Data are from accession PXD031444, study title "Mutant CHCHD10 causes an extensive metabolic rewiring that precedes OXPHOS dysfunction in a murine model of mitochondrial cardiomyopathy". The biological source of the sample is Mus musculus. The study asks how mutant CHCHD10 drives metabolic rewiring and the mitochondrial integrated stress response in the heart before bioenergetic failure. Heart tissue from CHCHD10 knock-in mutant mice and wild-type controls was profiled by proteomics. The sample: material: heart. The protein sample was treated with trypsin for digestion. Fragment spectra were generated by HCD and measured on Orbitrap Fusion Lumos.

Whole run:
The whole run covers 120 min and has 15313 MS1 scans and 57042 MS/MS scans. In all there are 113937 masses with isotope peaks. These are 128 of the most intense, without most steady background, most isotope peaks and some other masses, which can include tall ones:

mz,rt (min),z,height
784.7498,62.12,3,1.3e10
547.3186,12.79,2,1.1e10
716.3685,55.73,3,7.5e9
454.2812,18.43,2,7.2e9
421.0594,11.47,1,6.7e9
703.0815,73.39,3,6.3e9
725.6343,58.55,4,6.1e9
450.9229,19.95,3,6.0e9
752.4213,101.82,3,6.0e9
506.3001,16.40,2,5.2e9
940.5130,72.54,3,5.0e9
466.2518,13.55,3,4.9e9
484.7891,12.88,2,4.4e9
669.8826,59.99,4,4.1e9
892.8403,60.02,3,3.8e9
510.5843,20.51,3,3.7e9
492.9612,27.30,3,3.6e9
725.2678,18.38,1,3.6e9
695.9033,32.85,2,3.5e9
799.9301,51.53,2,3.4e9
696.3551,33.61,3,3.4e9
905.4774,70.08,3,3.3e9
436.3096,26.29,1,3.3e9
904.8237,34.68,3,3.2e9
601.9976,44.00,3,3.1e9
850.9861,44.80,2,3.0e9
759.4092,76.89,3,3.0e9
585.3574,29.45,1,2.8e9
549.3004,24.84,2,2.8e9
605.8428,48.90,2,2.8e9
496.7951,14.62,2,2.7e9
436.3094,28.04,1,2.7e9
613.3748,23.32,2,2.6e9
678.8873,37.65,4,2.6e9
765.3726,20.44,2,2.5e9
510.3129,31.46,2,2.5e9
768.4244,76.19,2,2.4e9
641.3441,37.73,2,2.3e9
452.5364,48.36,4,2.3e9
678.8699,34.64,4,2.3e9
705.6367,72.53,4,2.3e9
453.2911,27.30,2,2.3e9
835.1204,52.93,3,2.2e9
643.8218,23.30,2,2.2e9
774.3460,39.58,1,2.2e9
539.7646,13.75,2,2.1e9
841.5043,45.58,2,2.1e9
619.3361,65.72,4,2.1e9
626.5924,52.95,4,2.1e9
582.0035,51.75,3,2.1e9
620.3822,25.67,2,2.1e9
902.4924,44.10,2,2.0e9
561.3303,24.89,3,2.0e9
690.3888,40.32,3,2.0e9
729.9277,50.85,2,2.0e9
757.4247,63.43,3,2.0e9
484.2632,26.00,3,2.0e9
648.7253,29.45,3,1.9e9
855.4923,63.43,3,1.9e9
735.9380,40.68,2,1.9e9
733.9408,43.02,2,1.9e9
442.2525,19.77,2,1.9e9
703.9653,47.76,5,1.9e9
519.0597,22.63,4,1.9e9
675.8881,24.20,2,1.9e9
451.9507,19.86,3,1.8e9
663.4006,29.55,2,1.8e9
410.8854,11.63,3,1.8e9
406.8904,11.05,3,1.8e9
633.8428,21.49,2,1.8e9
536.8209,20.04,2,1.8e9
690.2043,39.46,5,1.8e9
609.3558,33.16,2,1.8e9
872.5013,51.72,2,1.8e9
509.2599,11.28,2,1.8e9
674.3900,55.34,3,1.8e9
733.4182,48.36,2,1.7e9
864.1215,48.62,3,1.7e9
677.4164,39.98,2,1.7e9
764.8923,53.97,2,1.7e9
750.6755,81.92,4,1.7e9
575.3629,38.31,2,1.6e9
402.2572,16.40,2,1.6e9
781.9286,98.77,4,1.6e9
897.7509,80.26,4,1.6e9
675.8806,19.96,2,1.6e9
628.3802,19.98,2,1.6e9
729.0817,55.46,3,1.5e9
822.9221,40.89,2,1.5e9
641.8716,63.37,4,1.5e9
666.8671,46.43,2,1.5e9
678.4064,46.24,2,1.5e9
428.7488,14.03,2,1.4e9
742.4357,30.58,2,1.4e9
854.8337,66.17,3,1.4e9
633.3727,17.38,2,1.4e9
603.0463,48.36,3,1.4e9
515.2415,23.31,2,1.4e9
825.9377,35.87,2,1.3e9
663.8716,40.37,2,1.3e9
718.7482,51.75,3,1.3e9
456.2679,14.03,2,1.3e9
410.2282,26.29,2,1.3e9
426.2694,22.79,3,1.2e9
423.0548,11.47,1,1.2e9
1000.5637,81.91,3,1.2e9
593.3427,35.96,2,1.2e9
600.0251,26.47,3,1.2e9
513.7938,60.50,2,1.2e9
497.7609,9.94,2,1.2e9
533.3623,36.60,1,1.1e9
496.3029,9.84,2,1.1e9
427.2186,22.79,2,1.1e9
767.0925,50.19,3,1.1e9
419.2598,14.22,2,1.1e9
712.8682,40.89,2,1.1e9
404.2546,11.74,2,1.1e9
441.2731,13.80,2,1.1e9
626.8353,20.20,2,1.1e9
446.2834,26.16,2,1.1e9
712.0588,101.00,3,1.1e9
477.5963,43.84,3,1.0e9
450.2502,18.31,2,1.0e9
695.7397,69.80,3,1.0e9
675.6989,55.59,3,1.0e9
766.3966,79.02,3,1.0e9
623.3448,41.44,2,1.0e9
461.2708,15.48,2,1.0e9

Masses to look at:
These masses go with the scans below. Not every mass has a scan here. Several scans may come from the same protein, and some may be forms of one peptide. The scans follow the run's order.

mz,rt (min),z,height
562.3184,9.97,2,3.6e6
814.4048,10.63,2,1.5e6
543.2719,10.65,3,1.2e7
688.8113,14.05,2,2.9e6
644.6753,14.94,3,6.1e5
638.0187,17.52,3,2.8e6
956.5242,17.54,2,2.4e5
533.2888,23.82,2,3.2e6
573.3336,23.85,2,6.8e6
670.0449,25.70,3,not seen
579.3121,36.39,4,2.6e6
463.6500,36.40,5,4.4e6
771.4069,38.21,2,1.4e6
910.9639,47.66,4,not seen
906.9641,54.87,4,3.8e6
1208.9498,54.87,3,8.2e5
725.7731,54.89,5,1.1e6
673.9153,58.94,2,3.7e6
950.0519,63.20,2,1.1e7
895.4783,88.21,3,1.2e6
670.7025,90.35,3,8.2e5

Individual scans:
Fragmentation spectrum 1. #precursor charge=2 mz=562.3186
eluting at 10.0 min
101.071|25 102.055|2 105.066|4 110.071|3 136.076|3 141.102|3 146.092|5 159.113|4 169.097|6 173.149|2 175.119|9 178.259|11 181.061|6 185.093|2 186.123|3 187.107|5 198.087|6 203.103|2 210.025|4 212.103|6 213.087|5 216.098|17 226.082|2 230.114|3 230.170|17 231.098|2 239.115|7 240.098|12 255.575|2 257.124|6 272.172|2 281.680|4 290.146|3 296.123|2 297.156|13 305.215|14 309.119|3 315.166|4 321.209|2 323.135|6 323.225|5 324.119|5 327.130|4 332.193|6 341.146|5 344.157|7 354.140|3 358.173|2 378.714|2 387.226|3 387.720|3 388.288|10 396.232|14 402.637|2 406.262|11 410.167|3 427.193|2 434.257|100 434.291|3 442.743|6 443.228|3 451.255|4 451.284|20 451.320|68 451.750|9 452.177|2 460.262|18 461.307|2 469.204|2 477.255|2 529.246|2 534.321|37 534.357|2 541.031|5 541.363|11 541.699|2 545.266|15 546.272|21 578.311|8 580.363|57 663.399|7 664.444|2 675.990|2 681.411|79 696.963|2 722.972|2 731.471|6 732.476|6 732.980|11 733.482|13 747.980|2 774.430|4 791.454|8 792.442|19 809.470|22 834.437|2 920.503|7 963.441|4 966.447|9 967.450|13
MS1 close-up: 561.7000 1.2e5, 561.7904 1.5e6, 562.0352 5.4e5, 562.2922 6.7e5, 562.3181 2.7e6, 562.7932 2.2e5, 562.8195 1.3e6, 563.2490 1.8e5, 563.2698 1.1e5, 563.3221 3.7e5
Match: VSQQTEK[TMTpro] (confidence 0.95)
Protein: Programmed cell death protein 5 (Pdcd5, P56812)
Interpreted peaks:
immonium Q 101.071
immonium E 102.055
a2 159.113
b2-H2O 169.097
b2 187.107
b3-H2O 297.156
whole tag 305.215
b3 315.166
int(SQQ) 344.157
int(QQT) 358.173
y4-H2O^2 396.232
y1-NH3 434.291
b4 443.228
y1 451.320
y5-H2O^2 460.262
y2 580.363
y3-H2O 663.399
y3 681.411
y4-H2O 791.454
y4-NH3 792.442
y4 809.470
y5-NH3 920.503

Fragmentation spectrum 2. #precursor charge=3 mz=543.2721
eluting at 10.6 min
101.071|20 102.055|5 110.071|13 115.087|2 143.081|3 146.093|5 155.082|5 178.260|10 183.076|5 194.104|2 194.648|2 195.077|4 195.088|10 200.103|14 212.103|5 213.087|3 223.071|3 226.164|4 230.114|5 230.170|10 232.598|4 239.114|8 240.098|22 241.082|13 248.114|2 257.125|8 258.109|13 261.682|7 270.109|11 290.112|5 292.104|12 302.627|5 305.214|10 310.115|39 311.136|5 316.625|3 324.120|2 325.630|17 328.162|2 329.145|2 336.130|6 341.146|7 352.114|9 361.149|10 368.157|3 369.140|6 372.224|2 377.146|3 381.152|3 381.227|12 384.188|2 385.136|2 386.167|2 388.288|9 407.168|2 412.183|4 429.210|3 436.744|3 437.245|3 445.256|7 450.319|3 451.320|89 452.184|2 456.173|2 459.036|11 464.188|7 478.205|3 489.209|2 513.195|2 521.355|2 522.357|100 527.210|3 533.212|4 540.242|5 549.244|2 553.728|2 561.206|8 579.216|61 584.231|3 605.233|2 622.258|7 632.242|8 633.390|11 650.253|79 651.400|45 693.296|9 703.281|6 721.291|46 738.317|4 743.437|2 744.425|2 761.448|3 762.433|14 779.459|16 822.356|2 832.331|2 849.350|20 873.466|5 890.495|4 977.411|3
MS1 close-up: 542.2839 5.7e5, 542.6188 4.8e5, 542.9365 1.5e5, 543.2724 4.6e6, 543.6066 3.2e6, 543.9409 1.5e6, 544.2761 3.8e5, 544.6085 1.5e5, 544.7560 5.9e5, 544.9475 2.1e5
Match: HGDPGDAAQQEAK[TMTpro] (confidence 0.99)
Protein: Programmed cell death protein 5 (Pdcd5, P56812)
Interpreted peaks:
immonium Q 101.071
immonium E 102.055
immonium H 110.071
int(AA-CO) 115.087
int(AA) 143.081
int(PG) 155.082
b2 195.088
int(AQ) 200.103
int(DP) 213.087
y1^2 226.164
int(QE-CO) 230.114
b5^2 232.598
int(QE-H2O) 240.098
int(QQ) 257.125
int(QE) 258.109
y2^2 261.682
int(GDP) 270.109
b6^2 290.112
b3-H2O 292.104
whole tag 305.214
b3 310.115
int(QEA-H2O) 311.136
b7-H2O^2 316.625
b7^2 325.630
int(AQQ) 328.162
int(QEA) 329.145
int(PGDA) 341.146
b8^2 361.149
int(QQE-H2O) 368.157
y4-H2O^2 381.227
int(DPGD) 385.136
int(QQE) 386.167
b4 407.168
int(PGDAA) 412.183
y5-H2O^2 445.256
y1 451.320
b5 464.188
b10^2 489.209
y2 522.357
int(PGDAAQ) 540.242
b11^2 553.728
b6-H2O 561.206
b6 579.216
a7 622.258
b7-H2O 632.242
y3-H2O 633.390
b7 650.253
y3 651.400
a8 693.296
b8-H2O 703.281
b8 721.291
y4-H2O 761.448
y4-NH3 762.433
y4 779.459
b9 849.350
y5-NH3 890.495
b10 977.411

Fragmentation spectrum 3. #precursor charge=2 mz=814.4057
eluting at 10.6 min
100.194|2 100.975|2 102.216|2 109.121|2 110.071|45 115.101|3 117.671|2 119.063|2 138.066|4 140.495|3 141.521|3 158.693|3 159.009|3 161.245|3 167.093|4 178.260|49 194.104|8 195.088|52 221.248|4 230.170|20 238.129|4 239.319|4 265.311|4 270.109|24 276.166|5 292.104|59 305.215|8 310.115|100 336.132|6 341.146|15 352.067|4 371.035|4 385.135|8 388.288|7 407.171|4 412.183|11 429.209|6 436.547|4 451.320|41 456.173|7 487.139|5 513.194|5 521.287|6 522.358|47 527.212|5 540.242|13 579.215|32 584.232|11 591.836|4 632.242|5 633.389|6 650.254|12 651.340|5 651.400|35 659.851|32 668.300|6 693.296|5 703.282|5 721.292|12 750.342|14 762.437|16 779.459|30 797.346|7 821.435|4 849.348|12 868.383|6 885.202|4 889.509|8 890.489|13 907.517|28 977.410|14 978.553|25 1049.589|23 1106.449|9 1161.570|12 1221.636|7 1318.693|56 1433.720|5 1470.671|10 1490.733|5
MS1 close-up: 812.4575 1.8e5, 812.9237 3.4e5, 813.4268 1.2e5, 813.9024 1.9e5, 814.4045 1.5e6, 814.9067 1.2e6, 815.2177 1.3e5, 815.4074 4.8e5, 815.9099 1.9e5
The same neutral mass as scan 2, in a different charge state and at about the same time. The peaks in common include scan 2's b7, b8, b9, b10, y1, y2, y3 and y4.
Match: HGDPGDAAQQEAK[TMTpro] (confidence 0.99)
Protein: Programmed cell death protein 5 (Pdcd5, P56812)
Interpreted peaks:
immonium H 110.071
a2 167.093
b2 195.088
int(GDP) 270.109
b3-H2O 292.104
whole tag 305.215
b3 310.115
int(PGDA) 341.146
int(DPGD) 385.135
b4 407.171
int(PGDAA) 412.183
y1 451.320
y2 522.358
int(PGDAAQ) 540.242
b6 579.215
b7-H2O 632.242
y3-H2O 633.389
b7 650.254
y10-NH3^2 651.340
y3 651.400
y10^2 659.851
a8 693.296
b8-H2O 703.282
b8 721.292
y4-NH3 762.437
y4 779.459
b9 849.348
y5-H2O 889.509
y5-NH3 890.489
y5 907.517
b10 977.410
y6 978.553
y7 1049.589
b11 1106.449
y9 1221.636
y10 1318.693
y11 1433.720
y12 1490.733

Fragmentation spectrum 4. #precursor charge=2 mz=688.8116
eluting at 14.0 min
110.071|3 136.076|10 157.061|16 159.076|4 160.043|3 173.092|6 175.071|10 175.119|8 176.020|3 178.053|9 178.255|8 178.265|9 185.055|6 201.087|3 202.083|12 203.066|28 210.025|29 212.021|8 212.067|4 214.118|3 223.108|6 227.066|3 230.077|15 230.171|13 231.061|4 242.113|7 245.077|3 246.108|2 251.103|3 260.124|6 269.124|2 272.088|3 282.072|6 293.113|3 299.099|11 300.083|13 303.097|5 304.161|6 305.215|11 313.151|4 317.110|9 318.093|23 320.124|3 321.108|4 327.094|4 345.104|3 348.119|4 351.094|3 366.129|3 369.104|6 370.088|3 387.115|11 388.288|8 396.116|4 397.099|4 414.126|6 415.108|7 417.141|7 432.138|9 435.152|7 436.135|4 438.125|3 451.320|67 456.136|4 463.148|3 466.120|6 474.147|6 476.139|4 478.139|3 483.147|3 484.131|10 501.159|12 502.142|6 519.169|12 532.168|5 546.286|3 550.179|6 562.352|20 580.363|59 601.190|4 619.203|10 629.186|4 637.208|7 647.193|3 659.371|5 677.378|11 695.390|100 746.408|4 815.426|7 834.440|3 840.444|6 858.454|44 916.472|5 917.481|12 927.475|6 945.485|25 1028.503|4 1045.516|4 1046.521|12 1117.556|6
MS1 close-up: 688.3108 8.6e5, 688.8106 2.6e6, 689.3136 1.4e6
Match: SDDNSYDEK[TMTpro] (confidence 0.99)
Protein: Serine--tRNA ligase, cytoplasmic (Sars1, P26638)
Interpreted peaks:
immonium Y 136.076
a2 175.071
b2-H2O 185.055
int(NS) 202.083
b2 203.066
int(SY-CO) 223.108
int(DE-H2O) 227.066
int(DN) 230.077
int(DD) 231.061
int(DE) 245.077
int(SY) 251.103
int(DNS-H2O) 299.099
b3-H2O 300.083
whole tag 305.215
int(DNS) 317.110
b3 318.093
int(DDN) 345.104
int(SYD-H2O) 348.119
int(SYD) 366.129
b4-H2O 414.126
b4-NH3 415.108
b4 432.138
y1 451.320
b5-H2O 501.159
b5-NH3 502.142
b5 519.169
y2-H2O 562.352
y2 580.363
y3-H2O 677.378
y3 695.390
y4-H2O 840.444
y4 858.454
y5-H2O 927.475
y5 945.485

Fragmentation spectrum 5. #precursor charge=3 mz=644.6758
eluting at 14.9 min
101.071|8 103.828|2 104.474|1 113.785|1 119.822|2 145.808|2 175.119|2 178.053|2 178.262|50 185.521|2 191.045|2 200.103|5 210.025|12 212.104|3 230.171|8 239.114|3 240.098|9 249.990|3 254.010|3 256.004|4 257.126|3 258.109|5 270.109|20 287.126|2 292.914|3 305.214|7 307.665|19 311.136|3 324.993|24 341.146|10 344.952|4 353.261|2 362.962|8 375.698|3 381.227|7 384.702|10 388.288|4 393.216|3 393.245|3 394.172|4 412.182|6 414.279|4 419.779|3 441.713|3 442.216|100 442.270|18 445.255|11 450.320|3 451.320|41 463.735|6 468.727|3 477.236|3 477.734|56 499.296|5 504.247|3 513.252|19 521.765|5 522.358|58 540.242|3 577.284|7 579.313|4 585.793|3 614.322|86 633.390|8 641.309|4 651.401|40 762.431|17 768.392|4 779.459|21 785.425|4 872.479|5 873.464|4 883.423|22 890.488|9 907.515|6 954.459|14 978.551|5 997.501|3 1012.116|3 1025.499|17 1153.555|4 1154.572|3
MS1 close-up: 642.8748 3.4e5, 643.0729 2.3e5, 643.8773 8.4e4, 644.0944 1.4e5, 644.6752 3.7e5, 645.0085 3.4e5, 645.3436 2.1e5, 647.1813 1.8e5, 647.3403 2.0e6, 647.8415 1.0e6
Relative to scan 3, this peptide measures about 304.21 Da heavier. Recurring here: that scan's y1, y2, y3, y4, y5 and y6. Shifted by that mass: scan 3's b2 to 499.296, b3 to 614.322, b6 to 883.423, b7 to 954.459, b8 to 1025.499.
Match: [TMTpro]-HGDPGDAAQQEAK[TMTpro] (confidence 0.99)
Protein: Programmed cell death protein 5 (Pdcd5, P56812)
Interpreted peaks:
immonium Q 101.071
int(AQ) 200.103
int(QE-H2O) 240.098
int(QQ) 257.126
int(QE) 258.109
int(GDP) 270.109
whole tag 305.214
b3^2 307.665
int(PGDA) 341.146
b5-H2O^2 375.698
y4-H2O^2 381.227
b5^2 384.702
int(PGDAA) 412.182
a1 414.279
b6^2 442.216
b1 442.270
y5-H2O^2 445.255
y1 451.320
b7-H2O^2 468.727
b7^2 477.734
b2 499.296
b8-H2O^2 504.247
b8^2 513.252
y2 522.358
int(PGDAAQ) 540.242
b9^2 577.284
b3 614.322
y3-H2O 633.390
b10^2 641.309
y3 651.401
y4-NH3 762.431
b5 768.392
y4 779.459
b6 883.423
y5-NH3 890.488
y5 907.515
b7 954.459
y6 978.551
a8 997.501
b8 1025.499
b9 1153.555

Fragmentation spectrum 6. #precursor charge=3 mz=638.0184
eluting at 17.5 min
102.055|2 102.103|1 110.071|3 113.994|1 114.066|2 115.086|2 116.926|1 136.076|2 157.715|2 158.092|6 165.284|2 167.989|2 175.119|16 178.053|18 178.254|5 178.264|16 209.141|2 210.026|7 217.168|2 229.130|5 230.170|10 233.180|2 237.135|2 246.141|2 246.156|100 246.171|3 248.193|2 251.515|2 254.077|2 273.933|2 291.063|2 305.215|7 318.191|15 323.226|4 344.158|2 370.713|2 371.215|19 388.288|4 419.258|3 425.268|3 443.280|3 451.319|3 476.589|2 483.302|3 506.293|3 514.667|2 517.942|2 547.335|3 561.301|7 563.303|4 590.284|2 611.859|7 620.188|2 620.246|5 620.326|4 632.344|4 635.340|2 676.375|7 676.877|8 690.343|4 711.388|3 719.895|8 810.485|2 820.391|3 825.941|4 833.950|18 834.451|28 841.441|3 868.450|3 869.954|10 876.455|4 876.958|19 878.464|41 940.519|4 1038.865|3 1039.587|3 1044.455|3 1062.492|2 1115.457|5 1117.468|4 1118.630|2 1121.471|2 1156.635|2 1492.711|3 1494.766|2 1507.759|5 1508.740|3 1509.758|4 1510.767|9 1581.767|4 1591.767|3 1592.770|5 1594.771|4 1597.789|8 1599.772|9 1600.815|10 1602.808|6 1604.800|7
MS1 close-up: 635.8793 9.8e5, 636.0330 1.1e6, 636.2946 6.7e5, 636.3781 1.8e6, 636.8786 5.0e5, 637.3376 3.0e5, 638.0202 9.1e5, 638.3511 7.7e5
Match: [TMTpro]-NK[TMTpro]NQEESIDAR (confidence 0.99)
Protein: Protein flightless-1 homolog (Flii, Q9JJ28)
Interpreted peaks:
immonium E 102.055
y1-NH3 158.092
y1 175.119
y2-NH3 229.130
y2 246.156
whole tag 305.215
y3-NH3 344.158
b1 419.258
b3^2 483.302
b4^2 547.335
y5 561.301
b5^2 611.859
parent-NH3^3 632.344
b6^2 676.375
b6^2 isotope 676.877
y6 690.343
b7^2 719.895
b9^2 833.950
b9^2 isotope 834.451
y9-NH3 1044.455

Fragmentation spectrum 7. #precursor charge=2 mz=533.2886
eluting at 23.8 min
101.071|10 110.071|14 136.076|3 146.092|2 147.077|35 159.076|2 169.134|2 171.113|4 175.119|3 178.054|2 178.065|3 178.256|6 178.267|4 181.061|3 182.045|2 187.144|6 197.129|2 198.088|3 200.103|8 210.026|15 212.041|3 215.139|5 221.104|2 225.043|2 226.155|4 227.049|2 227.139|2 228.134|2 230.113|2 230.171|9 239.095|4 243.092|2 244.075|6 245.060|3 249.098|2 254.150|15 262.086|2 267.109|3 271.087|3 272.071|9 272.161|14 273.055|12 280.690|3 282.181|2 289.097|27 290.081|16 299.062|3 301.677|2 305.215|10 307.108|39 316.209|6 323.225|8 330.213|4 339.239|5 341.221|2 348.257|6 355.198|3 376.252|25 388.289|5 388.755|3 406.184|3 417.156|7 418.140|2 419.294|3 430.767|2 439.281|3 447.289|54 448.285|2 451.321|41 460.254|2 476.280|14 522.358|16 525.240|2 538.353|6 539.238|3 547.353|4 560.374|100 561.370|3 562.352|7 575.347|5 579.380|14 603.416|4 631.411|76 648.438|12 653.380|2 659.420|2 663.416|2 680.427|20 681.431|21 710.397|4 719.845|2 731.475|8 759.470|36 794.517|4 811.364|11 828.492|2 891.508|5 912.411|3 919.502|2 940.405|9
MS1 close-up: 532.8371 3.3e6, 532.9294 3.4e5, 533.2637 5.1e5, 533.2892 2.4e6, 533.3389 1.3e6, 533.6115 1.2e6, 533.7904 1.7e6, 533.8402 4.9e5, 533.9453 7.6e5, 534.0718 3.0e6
Match: [TMTpro]-AALAQC[Carbamidomethyl]Q (confidence 0.99)
Protein: Selenoprotein W (Selenow, P63300)
Interpreted peaks:
immonium Q 101.071
y1 147.077
int(AQ) 200.103
y2-H2O 289.097
y2-NH3 290.081
whole tag 305.215
y2 307.108
a1 348.257
b1 376.252
y3-H2O 417.156
y3-NH3 418.140
a2 419.294
b2 447.289
b3 560.374
a4 603.416
b4 631.411
a5 731.475
b5 759.470
a6 891.508
b6 919.502

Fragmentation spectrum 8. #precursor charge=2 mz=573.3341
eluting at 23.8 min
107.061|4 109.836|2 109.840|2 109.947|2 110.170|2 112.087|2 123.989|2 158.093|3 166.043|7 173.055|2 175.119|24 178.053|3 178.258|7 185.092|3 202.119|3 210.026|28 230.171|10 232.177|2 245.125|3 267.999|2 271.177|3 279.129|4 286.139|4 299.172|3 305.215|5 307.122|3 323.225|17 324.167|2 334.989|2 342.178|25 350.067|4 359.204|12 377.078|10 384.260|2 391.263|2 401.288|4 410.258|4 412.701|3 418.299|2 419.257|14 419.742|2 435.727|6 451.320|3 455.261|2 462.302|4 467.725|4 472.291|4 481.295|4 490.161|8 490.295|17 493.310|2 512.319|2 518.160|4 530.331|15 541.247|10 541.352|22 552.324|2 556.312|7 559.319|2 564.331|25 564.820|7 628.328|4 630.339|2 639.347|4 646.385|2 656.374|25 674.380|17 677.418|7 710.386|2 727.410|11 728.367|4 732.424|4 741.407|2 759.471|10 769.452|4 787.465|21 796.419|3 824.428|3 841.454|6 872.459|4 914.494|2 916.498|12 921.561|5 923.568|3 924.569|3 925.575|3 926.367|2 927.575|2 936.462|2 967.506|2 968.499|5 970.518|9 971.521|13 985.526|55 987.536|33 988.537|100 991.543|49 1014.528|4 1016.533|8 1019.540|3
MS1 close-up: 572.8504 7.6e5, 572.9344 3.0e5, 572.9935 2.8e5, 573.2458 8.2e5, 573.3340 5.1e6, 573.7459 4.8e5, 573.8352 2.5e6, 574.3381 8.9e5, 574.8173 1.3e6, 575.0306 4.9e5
Match: [TMTpro]-NAPSLPSR (confidence 0.99)
Protein: PALM2-AKAP2 fusion protein (Pakap, O54931)
Interpreted peaks:
immonium R-NH3 112.087
y1-NH3 158.093
y1 175.119
y2-NH3 245.125
whole tag 305.215
y3-NH3 342.178
y3 359.204
a1 391.263
b1 419.257
y4-NH3 455.261
a2 462.302
y4 472.291
b2 490.295
y5 559.319
parent-H2O^2 564.331
parent-NH3^2 564.820
y6-NH3 639.347
a4 646.385
y6 656.374
b4 674.380
y7-NH3 710.386
y7 727.410
a5 759.471
b5-H2O 769.452
b5 787.465

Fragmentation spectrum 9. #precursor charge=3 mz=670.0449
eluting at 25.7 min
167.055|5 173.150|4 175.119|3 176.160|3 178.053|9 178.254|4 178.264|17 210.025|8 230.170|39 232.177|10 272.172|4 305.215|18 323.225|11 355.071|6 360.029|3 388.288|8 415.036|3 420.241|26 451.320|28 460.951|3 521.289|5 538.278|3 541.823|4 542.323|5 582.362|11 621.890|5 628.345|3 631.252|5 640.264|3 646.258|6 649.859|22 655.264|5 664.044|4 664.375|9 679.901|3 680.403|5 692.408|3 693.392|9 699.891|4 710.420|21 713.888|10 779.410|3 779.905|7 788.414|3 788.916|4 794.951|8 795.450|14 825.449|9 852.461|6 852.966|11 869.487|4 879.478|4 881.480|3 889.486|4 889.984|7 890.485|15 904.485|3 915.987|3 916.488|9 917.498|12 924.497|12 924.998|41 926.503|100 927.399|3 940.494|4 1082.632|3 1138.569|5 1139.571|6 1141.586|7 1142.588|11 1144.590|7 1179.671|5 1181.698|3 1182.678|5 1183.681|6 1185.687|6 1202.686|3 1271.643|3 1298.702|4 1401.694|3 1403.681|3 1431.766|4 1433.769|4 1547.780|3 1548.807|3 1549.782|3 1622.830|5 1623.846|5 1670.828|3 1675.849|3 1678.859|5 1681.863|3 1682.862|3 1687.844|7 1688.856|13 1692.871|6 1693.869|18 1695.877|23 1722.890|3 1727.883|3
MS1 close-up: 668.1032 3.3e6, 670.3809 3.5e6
Match: [TMTpro]-DTEK[TMTpro]TDQMK[TMTpro] (confidence 0.99)
Protein: Protein flightless-1 homolog (Flii, Q9JJ28)
Interpreted peaks:
whole tag 305.215
b1 420.241
y1 451.320
b2 521.289
b4^2 541.823
b4^2 isotope 542.323
y2 582.362
b6^2 649.859
parent-H2O^3 664.044
parent-NH3^3 664.375
y6^2 679.901
y3-H2O 692.408
y3-NH3 693.392
y3 710.420
b7^2 713.888
b8^2 779.410
y8^2 794.951
y8^2 isotope 795.450
y4 825.449
y5 926.503
b4 1082.632
b5 1183.681
b6 1298.702

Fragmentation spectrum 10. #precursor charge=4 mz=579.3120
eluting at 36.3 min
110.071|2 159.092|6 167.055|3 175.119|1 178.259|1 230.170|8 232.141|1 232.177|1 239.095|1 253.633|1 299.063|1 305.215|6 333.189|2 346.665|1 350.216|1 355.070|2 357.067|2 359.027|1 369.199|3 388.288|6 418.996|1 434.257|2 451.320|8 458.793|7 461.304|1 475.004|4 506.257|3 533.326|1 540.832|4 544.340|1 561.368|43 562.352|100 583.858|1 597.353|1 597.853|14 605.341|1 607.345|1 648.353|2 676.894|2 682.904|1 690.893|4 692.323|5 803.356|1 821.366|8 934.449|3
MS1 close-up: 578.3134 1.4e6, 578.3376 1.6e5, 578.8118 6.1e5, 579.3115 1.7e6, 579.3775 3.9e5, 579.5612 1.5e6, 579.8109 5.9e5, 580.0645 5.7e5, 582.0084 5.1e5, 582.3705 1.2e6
Match: [TMTpro]-EVDK[TMTpro]NWLEGEHHGR (confidence 0.99)
Protein: Vinexin (Sorbs3, Q9R1Z8)
Interpreted peaks:
immonium H 110.071
immonium W 159.092
y1 175.119
y2 232.141
y4^2 253.633
whole tag 305.215
y6^2 346.665
y3 369.199
b1 434.257
y4 506.257
b2 533.326
b4^2 540.832
b5^2 597.853
b3 648.353
b6^2 690.893
y6 692.323
y7-H2O 803.356
y7 821.366
y8 934.449

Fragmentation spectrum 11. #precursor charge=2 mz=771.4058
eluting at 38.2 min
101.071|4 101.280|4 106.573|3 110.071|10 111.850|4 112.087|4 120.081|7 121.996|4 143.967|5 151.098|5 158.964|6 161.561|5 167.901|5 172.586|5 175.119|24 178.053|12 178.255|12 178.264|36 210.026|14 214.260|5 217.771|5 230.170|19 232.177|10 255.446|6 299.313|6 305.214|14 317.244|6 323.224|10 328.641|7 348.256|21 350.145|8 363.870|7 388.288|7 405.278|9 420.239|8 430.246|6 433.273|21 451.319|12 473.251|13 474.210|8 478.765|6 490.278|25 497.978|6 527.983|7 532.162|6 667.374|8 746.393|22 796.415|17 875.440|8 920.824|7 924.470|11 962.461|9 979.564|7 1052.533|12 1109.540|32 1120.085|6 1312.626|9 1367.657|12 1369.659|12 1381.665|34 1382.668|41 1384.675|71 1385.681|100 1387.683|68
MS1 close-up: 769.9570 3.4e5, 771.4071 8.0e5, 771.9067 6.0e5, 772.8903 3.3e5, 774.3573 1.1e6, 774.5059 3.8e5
Match: [TMTpro]-QFSEQQPAFR (confidence 0.99)
Protein: Volume-regulated anion channel subunit LRRC8C (Lrrc8c, Q8R502)
Interpreted peaks:
immonium Q 101.071
immonium R-NH3 112.087
immonium F 120.081
y1 175.119
whole tag 305.214
a1 405.278
b1 433.273
y4-NH3 473.251
y4 490.278
b3 667.374
y6 746.393
b4 796.415
y7 875.440
b5 924.470
y8 962.461
b6 1052.533
y9 1109.540

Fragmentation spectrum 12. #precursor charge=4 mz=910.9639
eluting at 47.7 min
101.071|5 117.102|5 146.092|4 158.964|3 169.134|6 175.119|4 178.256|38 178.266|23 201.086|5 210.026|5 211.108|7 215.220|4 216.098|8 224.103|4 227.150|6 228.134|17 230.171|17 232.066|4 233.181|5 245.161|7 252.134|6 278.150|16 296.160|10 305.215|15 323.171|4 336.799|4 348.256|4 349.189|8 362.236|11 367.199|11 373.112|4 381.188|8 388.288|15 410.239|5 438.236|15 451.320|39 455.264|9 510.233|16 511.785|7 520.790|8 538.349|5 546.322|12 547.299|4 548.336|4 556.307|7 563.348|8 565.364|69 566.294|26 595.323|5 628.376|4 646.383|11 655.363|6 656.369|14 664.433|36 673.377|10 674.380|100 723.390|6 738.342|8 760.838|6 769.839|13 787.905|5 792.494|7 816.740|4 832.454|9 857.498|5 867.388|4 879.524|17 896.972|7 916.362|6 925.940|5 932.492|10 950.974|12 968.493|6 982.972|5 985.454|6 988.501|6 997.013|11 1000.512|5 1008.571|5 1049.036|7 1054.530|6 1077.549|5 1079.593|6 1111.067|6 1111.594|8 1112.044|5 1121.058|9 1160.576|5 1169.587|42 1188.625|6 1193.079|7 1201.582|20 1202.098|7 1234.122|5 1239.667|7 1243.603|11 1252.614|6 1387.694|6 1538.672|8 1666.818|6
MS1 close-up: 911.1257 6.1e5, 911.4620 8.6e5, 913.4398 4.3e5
Match: [TMTpro]-GPSQPPTAAQPSGPVNM[Oxidation]EETRPEGGYFSK[TMTpro] (confidence 0.90)
Protein: PALM2-AKAP2 fusion protein (Pakap, O54931)
Interpreted peaks:
immonium Q 101.071
int(PPT-H2O) 278.150
int(PPT) 296.160
whole tag 305.215
int(QPP) 323.171
b1 362.236
int(PPTA) 367.199
int(PPTAA) 438.236
y1 451.320
y2 538.349
b3 546.322
int(PPTAAQ) 566.294
a4 646.383
b4-H2O 656.369
b4 674.380
y10^2 723.390
y11^2 787.905
y14-CH4SO^2 950.974
y14^2 982.972
y19-CH4SO^2 1169.587
y8 1188.625
y19-NH3^2 1193.079
y19^2 1201.582
b10 1239.667

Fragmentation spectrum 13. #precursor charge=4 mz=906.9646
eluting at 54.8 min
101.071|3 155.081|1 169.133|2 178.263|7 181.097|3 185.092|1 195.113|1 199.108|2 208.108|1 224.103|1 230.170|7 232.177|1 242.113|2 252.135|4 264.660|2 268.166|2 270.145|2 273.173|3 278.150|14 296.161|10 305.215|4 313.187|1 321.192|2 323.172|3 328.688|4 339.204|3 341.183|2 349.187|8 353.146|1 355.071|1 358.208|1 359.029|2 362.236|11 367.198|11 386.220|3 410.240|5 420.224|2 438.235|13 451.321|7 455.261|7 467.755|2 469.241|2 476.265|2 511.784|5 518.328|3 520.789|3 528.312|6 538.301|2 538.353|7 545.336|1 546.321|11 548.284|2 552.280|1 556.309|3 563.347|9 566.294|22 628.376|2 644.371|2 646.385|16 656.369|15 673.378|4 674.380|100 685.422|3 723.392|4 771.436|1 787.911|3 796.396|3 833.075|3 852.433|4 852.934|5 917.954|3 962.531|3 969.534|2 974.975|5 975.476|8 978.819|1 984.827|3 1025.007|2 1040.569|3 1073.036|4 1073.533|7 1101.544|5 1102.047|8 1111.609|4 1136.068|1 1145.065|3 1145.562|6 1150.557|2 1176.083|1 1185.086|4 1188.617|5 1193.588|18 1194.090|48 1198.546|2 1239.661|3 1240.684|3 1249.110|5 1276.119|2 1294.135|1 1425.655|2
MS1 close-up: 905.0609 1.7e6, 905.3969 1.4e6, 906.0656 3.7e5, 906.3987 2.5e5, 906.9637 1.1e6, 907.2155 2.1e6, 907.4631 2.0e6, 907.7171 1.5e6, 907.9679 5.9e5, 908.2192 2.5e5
Against scan 12, the neutral mass is about 16.00 Da lighter. The peaks in common include scan 12's b3, b4, b10, y1, y2, y8, y10^2 and y11^2. Moved by the same mass, divided by the ion's charge: that scan's y14^2 to 974.975, y19^2 to 1193.588.
Match: [TMTpro]-GPSQPPTAAQPSGPVNMEETRPEGGYFSK[TMTpro] (confidence 0.99)
Protein: PALM2-AKAP2 fusion protein (Pakap, O54931)
Interpreted peaks:
immonium Q 101.071
int(GP) 155.081
int(PT-H2O) 181.097
int(PS) 185.092
int(PP) 195.113
int(PT) 199.108
int(PSG-H2O) 224.103
int(PSG) 242.113
int(PTA-H2O) 252.135
int(PTA) 270.145
int(PPT-H2O) 278.150
int(PPT) 296.161
whole tag 305.215
int(QPP) 323.172
int(PTAA) 341.183
b1 362.236
int(PPTA) 367.198
int(PPTAA) 438.235
y1 451.321
int(PTAAQ) 469.241
a3 518.328
b3-H2O 528.312
y2 538.353
b3 546.321
int(PSGPVN) 552.280
int(PPTAAQ) 566.294
a4 646.385
b4-H2O 656.369
b4 674.380
y3 685.422
y10^2 723.392
b5 771.436
y11^2 787.911
y12^2 852.433
y12^2 isotope 852.934
y13^2 917.954
y6 962.531
b7 969.534
y14^2 974.975
y14^2 isotope 975.476
b8 1040.569
y16^2 1073.036
y16^2 isotope 1073.533
y17^2 1101.544
y17^2 isotope 1102.047
b9 1111.609
y18^2 1145.065
y18^2 isotope 1145.562
y19-NH3^2 1185.086
y8 1188.617
y19^2 1193.588
y19^2 isotope 1194.090
b10 1239.661
y20-NH3^2 1249.110

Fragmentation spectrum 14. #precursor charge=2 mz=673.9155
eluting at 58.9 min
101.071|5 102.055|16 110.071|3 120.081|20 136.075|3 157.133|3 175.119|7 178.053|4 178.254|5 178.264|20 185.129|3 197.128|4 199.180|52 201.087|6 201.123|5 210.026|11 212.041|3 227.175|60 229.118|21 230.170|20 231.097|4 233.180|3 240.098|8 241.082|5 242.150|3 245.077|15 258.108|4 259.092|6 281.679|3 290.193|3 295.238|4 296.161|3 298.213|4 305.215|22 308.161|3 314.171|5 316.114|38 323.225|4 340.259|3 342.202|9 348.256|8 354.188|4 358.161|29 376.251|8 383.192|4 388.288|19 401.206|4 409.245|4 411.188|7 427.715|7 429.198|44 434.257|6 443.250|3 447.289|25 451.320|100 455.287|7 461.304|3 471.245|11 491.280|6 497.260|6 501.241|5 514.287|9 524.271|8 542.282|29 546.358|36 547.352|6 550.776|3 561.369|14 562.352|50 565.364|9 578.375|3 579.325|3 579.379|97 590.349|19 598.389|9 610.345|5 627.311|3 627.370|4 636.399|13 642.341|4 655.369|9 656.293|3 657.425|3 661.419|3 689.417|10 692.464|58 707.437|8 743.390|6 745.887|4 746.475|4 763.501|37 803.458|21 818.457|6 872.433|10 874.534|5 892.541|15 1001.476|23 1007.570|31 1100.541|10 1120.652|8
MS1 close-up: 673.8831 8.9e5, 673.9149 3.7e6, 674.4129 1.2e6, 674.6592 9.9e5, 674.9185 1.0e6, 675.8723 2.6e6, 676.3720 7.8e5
Match: LLIDEAIQK[TMTpro] (confidence 0.99)
Protein: Serine--tRNA ligase, cytoplasmic (Sars1, P26638)
Interpreted peaks:
immonium Q 101.071
immonium E 102.055
int(AI-CO) 157.133
int(AI) 185.129
a2 199.180
int(EA) 201.087
int(ID-CO) 201.123
b2 227.175
int(ID) 229.118
int(IQ) 242.150
int(DE) 245.077
int(EAI-H2O) 296.161
whole tag 305.215
int(EAI) 314.171
int(DEA) 316.114
b3 340.259
int(LID) 342.202
int(IDE) 358.161
int(IDEA) 429.198
y1 451.320
b4 455.287
int(LIDE) 471.245
y2-H2O 561.369
y2-NH3 562.352
y2 579.379
a6 627.370
b6 655.369
y3 692.464
y4-NH3 746.475
y4 763.501
y5-H2O 874.534
y5 892.541
y6 1007.570
y7 1120.652

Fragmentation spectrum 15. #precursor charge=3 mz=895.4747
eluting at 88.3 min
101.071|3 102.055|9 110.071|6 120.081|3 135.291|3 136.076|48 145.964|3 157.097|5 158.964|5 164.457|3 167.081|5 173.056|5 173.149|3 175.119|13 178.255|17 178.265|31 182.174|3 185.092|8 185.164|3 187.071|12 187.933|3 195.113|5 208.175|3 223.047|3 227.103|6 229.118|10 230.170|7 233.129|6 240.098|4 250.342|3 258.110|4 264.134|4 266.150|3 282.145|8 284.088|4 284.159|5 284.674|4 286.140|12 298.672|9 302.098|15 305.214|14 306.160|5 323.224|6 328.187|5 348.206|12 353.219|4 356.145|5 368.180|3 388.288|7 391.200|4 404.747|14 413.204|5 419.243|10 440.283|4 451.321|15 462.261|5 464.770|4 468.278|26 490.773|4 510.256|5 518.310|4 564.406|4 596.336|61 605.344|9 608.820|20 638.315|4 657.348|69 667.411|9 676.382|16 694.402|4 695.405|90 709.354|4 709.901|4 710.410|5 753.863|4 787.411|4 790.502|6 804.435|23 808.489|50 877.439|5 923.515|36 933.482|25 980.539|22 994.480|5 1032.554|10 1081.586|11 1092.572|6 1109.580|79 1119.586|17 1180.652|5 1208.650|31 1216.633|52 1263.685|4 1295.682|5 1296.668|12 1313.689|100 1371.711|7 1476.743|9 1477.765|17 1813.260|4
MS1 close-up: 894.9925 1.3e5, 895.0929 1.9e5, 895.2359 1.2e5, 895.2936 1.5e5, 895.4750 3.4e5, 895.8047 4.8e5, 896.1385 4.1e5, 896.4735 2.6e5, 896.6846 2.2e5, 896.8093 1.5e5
Match: [TMTpro]-YQVLDGEVYPPSVEQASVLMR (confidence 0.99)
Protein: Prostaglandin G/H synthase 1 (Ptgs1, P22437)
Interpreted peaks:
immonium Q 101.071
immonium E 102.055
immonium Y 136.076
int(PS-CO) 157.097
int(PS-H2O) 167.081
int(DG) 173.056
y1 175.119
int(PS) 185.092
int(GE) 187.071
int(PP) 195.113
int(LD) 229.118
int(EQ-H2O) 240.098
int(EQ) 258.110
int(PPS-H2O) 264.134
int(PSV-H2O) 266.150
int(PPS) 282.145
int(DGE-H2O) 284.088
int(PSV) 284.159
int(LDG) 286.140
int(DGE) 302.098
whole tag 305.214
y2 306.160
int(VLD) 328.187
int(PSVE) 413.204
y3 419.243
a1 440.283
b1 468.278
int(PPSVE) 510.256
y4 518.310
b2 596.336
y5 605.344
y11^2 608.820
int(PPSVEQ) 638.315
y12^2 657.348
a3 667.411
y6 676.382
b3 695.405
y7-NH3 787.411
y7 804.435
b4 808.489
b5 923.515
y8 933.482
b6 980.539
y9 1032.554
a7 1081.586
b7 1109.580
y10 1119.586
a8 1180.652
b8 1208.650
y11 1216.633
y12-H2O 1295.682
y12-NH3 1296.668
y12 1313.689
b9 1371.711
y13 1476.743

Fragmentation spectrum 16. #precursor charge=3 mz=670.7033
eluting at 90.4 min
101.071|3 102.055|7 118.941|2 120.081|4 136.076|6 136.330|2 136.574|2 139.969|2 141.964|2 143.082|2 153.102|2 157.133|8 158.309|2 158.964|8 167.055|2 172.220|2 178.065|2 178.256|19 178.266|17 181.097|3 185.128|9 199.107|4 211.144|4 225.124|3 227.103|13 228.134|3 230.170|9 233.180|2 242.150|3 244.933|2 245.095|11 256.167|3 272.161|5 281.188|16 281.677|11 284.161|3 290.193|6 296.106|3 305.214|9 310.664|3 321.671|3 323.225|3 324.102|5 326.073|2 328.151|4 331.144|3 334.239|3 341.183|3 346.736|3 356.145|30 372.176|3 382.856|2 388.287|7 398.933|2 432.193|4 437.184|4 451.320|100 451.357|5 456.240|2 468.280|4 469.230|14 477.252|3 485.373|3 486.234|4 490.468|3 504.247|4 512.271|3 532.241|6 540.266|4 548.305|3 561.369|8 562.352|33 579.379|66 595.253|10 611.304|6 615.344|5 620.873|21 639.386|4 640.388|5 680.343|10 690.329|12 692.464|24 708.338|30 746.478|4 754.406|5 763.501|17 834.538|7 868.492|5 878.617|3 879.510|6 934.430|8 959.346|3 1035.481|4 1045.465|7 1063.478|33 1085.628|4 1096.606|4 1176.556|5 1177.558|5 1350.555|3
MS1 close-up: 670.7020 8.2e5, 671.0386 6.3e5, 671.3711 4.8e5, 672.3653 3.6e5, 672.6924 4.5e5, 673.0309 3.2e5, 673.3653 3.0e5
Match: TGLC[Carbamidomethyl]YLPEELAALQK[TMTpro] (confidence 0.99)
Protein: Protein flightless-1 homolog (Flii, Q9JJ28)
Interpreted peaks:
immonium Q 101.071
immonium E 102.055
immonium Y 136.076
int(AA) 143.082
int(LA-CO) 157.133
int(LA) 185.128
int(PE-CO) 199.107
int(LP) 211.144
int(PE) 227.103
int(LQ) 242.150
int(LAA) 256.167
b3 272.161
y2-NH3^2 281.677
y2^2 290.193
int(C[Carbamidomethyl]Y-CO) 296.106
whole tag 305.214
int(C[Carbamidomethyl]Y) 324.102
int(GLC[Carbamidomethyl]) 331.144
y3^2 346.736
int(PEE) 356.145
int(EEL) 372.176
b4 432.193
int(LC[Carbamidomethyl]Y) 437.184
y1 451.320
int(LPEE) 469.230
int(PEELA) 540.266
y2-H2O 561.369
y2-NH3 562.352
y2 579.379
b5 595.253
int(PEELAA) 611.304
a6 680.343
b6-H2O 690.329
y3 692.464
b6 708.338
y4-NH3 746.478
y4 763.501
y5 834.538
b8 934.430
a9 1035.481
b9-H2O 1045.465
b9 1063.478
b10 1176.556
b10 isotope 1177.558

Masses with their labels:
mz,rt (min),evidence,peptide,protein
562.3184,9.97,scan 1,VSQQTEK[TMTpro],Pdcd5
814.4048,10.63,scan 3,HGDPGDAAQQEAK[TMTpro],Pdcd5
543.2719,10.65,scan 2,HGDPGDAAQQEAK[TMTpro],Pdcd5
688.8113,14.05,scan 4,SDDNSYDEK[TMTpro],Sars1
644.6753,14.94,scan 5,[TMTpro]-HGDPGDAAQQEAK[TMTpro],Pdcd5
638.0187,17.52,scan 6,[TMTpro]-NK[TMTpro]NQEESIDAR,Flii
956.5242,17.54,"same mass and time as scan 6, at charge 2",[TMTpro]-NK[TMTpro]NQEESIDAR,Flii
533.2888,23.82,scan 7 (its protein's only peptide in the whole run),[TMTpro]-AALAQC[Carbamidomethyl]Q,Selenow (rests on one peptide)
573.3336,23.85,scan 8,[TMTpro]-NAPSLPSR,Pakap
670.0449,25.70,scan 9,[TMTpro]-DTEK[TMTpro]TDQMK[TMTpro],Flii
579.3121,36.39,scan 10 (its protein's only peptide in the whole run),[TMTpro]-EVDK[TMTpro]NWLEGEHHGR,Sorbs3 (rests on one peptide)
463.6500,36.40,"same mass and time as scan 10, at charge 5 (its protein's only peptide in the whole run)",[TMTpro]-EVDK[TMTpro]NWLEGEHHGR,Sorbs3 (rests on one peptide)
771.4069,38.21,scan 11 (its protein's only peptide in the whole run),[TMTpro]-QFSEQQPAFR,Lrrc8c (rests on one peptide)
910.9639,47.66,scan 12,[TMTpro]-GPSQPPTAAQPSGPVNM[Oxidation]EETRPEGGYFSK[TMTpro],Pakap
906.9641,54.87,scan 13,[TMTpro]-GPSQPPTAAQPSGPVNMEETRPEGGYFSK[TMTpro],Pakap
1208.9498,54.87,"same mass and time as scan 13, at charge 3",[TMTpro]-GPSQPPTAAQPSGPVNMEETRPEGGYFSK[TMTpro],Pakap
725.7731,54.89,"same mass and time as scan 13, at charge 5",[TMTpro]-GPSQPPTAAQPSGPVNMEETRPEGGYFSK[TMTpro],Pakap
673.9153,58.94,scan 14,LLIDEAIQK[TMTpro],Sars1
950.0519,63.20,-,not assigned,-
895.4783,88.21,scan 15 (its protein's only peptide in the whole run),[TMTpro]-YQVLDGEVYPPSVEQASVLMR,Ptgs1 (rests on one peptide)
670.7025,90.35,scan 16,TGLC[Carbamidomethyl]YLPEELAALQK[TMTpro],Flii

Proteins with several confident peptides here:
- Scans 1, 2, 3 and 5: 2 peptides of Programmed cell death protein 5 (Pdcd5, P56812). These scans cover residues 21-33 and 99-105 of its 126 residues.
- Scans 4 and 14: 2 peptides of Serine--tRNA ligase, cytoplasmic (Sars1, P26638). These scans cover residues 108-116 and 258-266 of its 512 residues.
- Scans 6, 9 and 16: 3 peptides of Protein flightless-1 homolog (Flii, Q9JJ28). These scans cover residues 43-57, 457-467 and 866-874 of its 1271 residues.
- Scans 8, 12 and 13: 2 peptides of PALM2-AKAP2 fusion protein (Pakap, O54931). These scans cover residues 871-899 and 969-976 of its 1089 residues.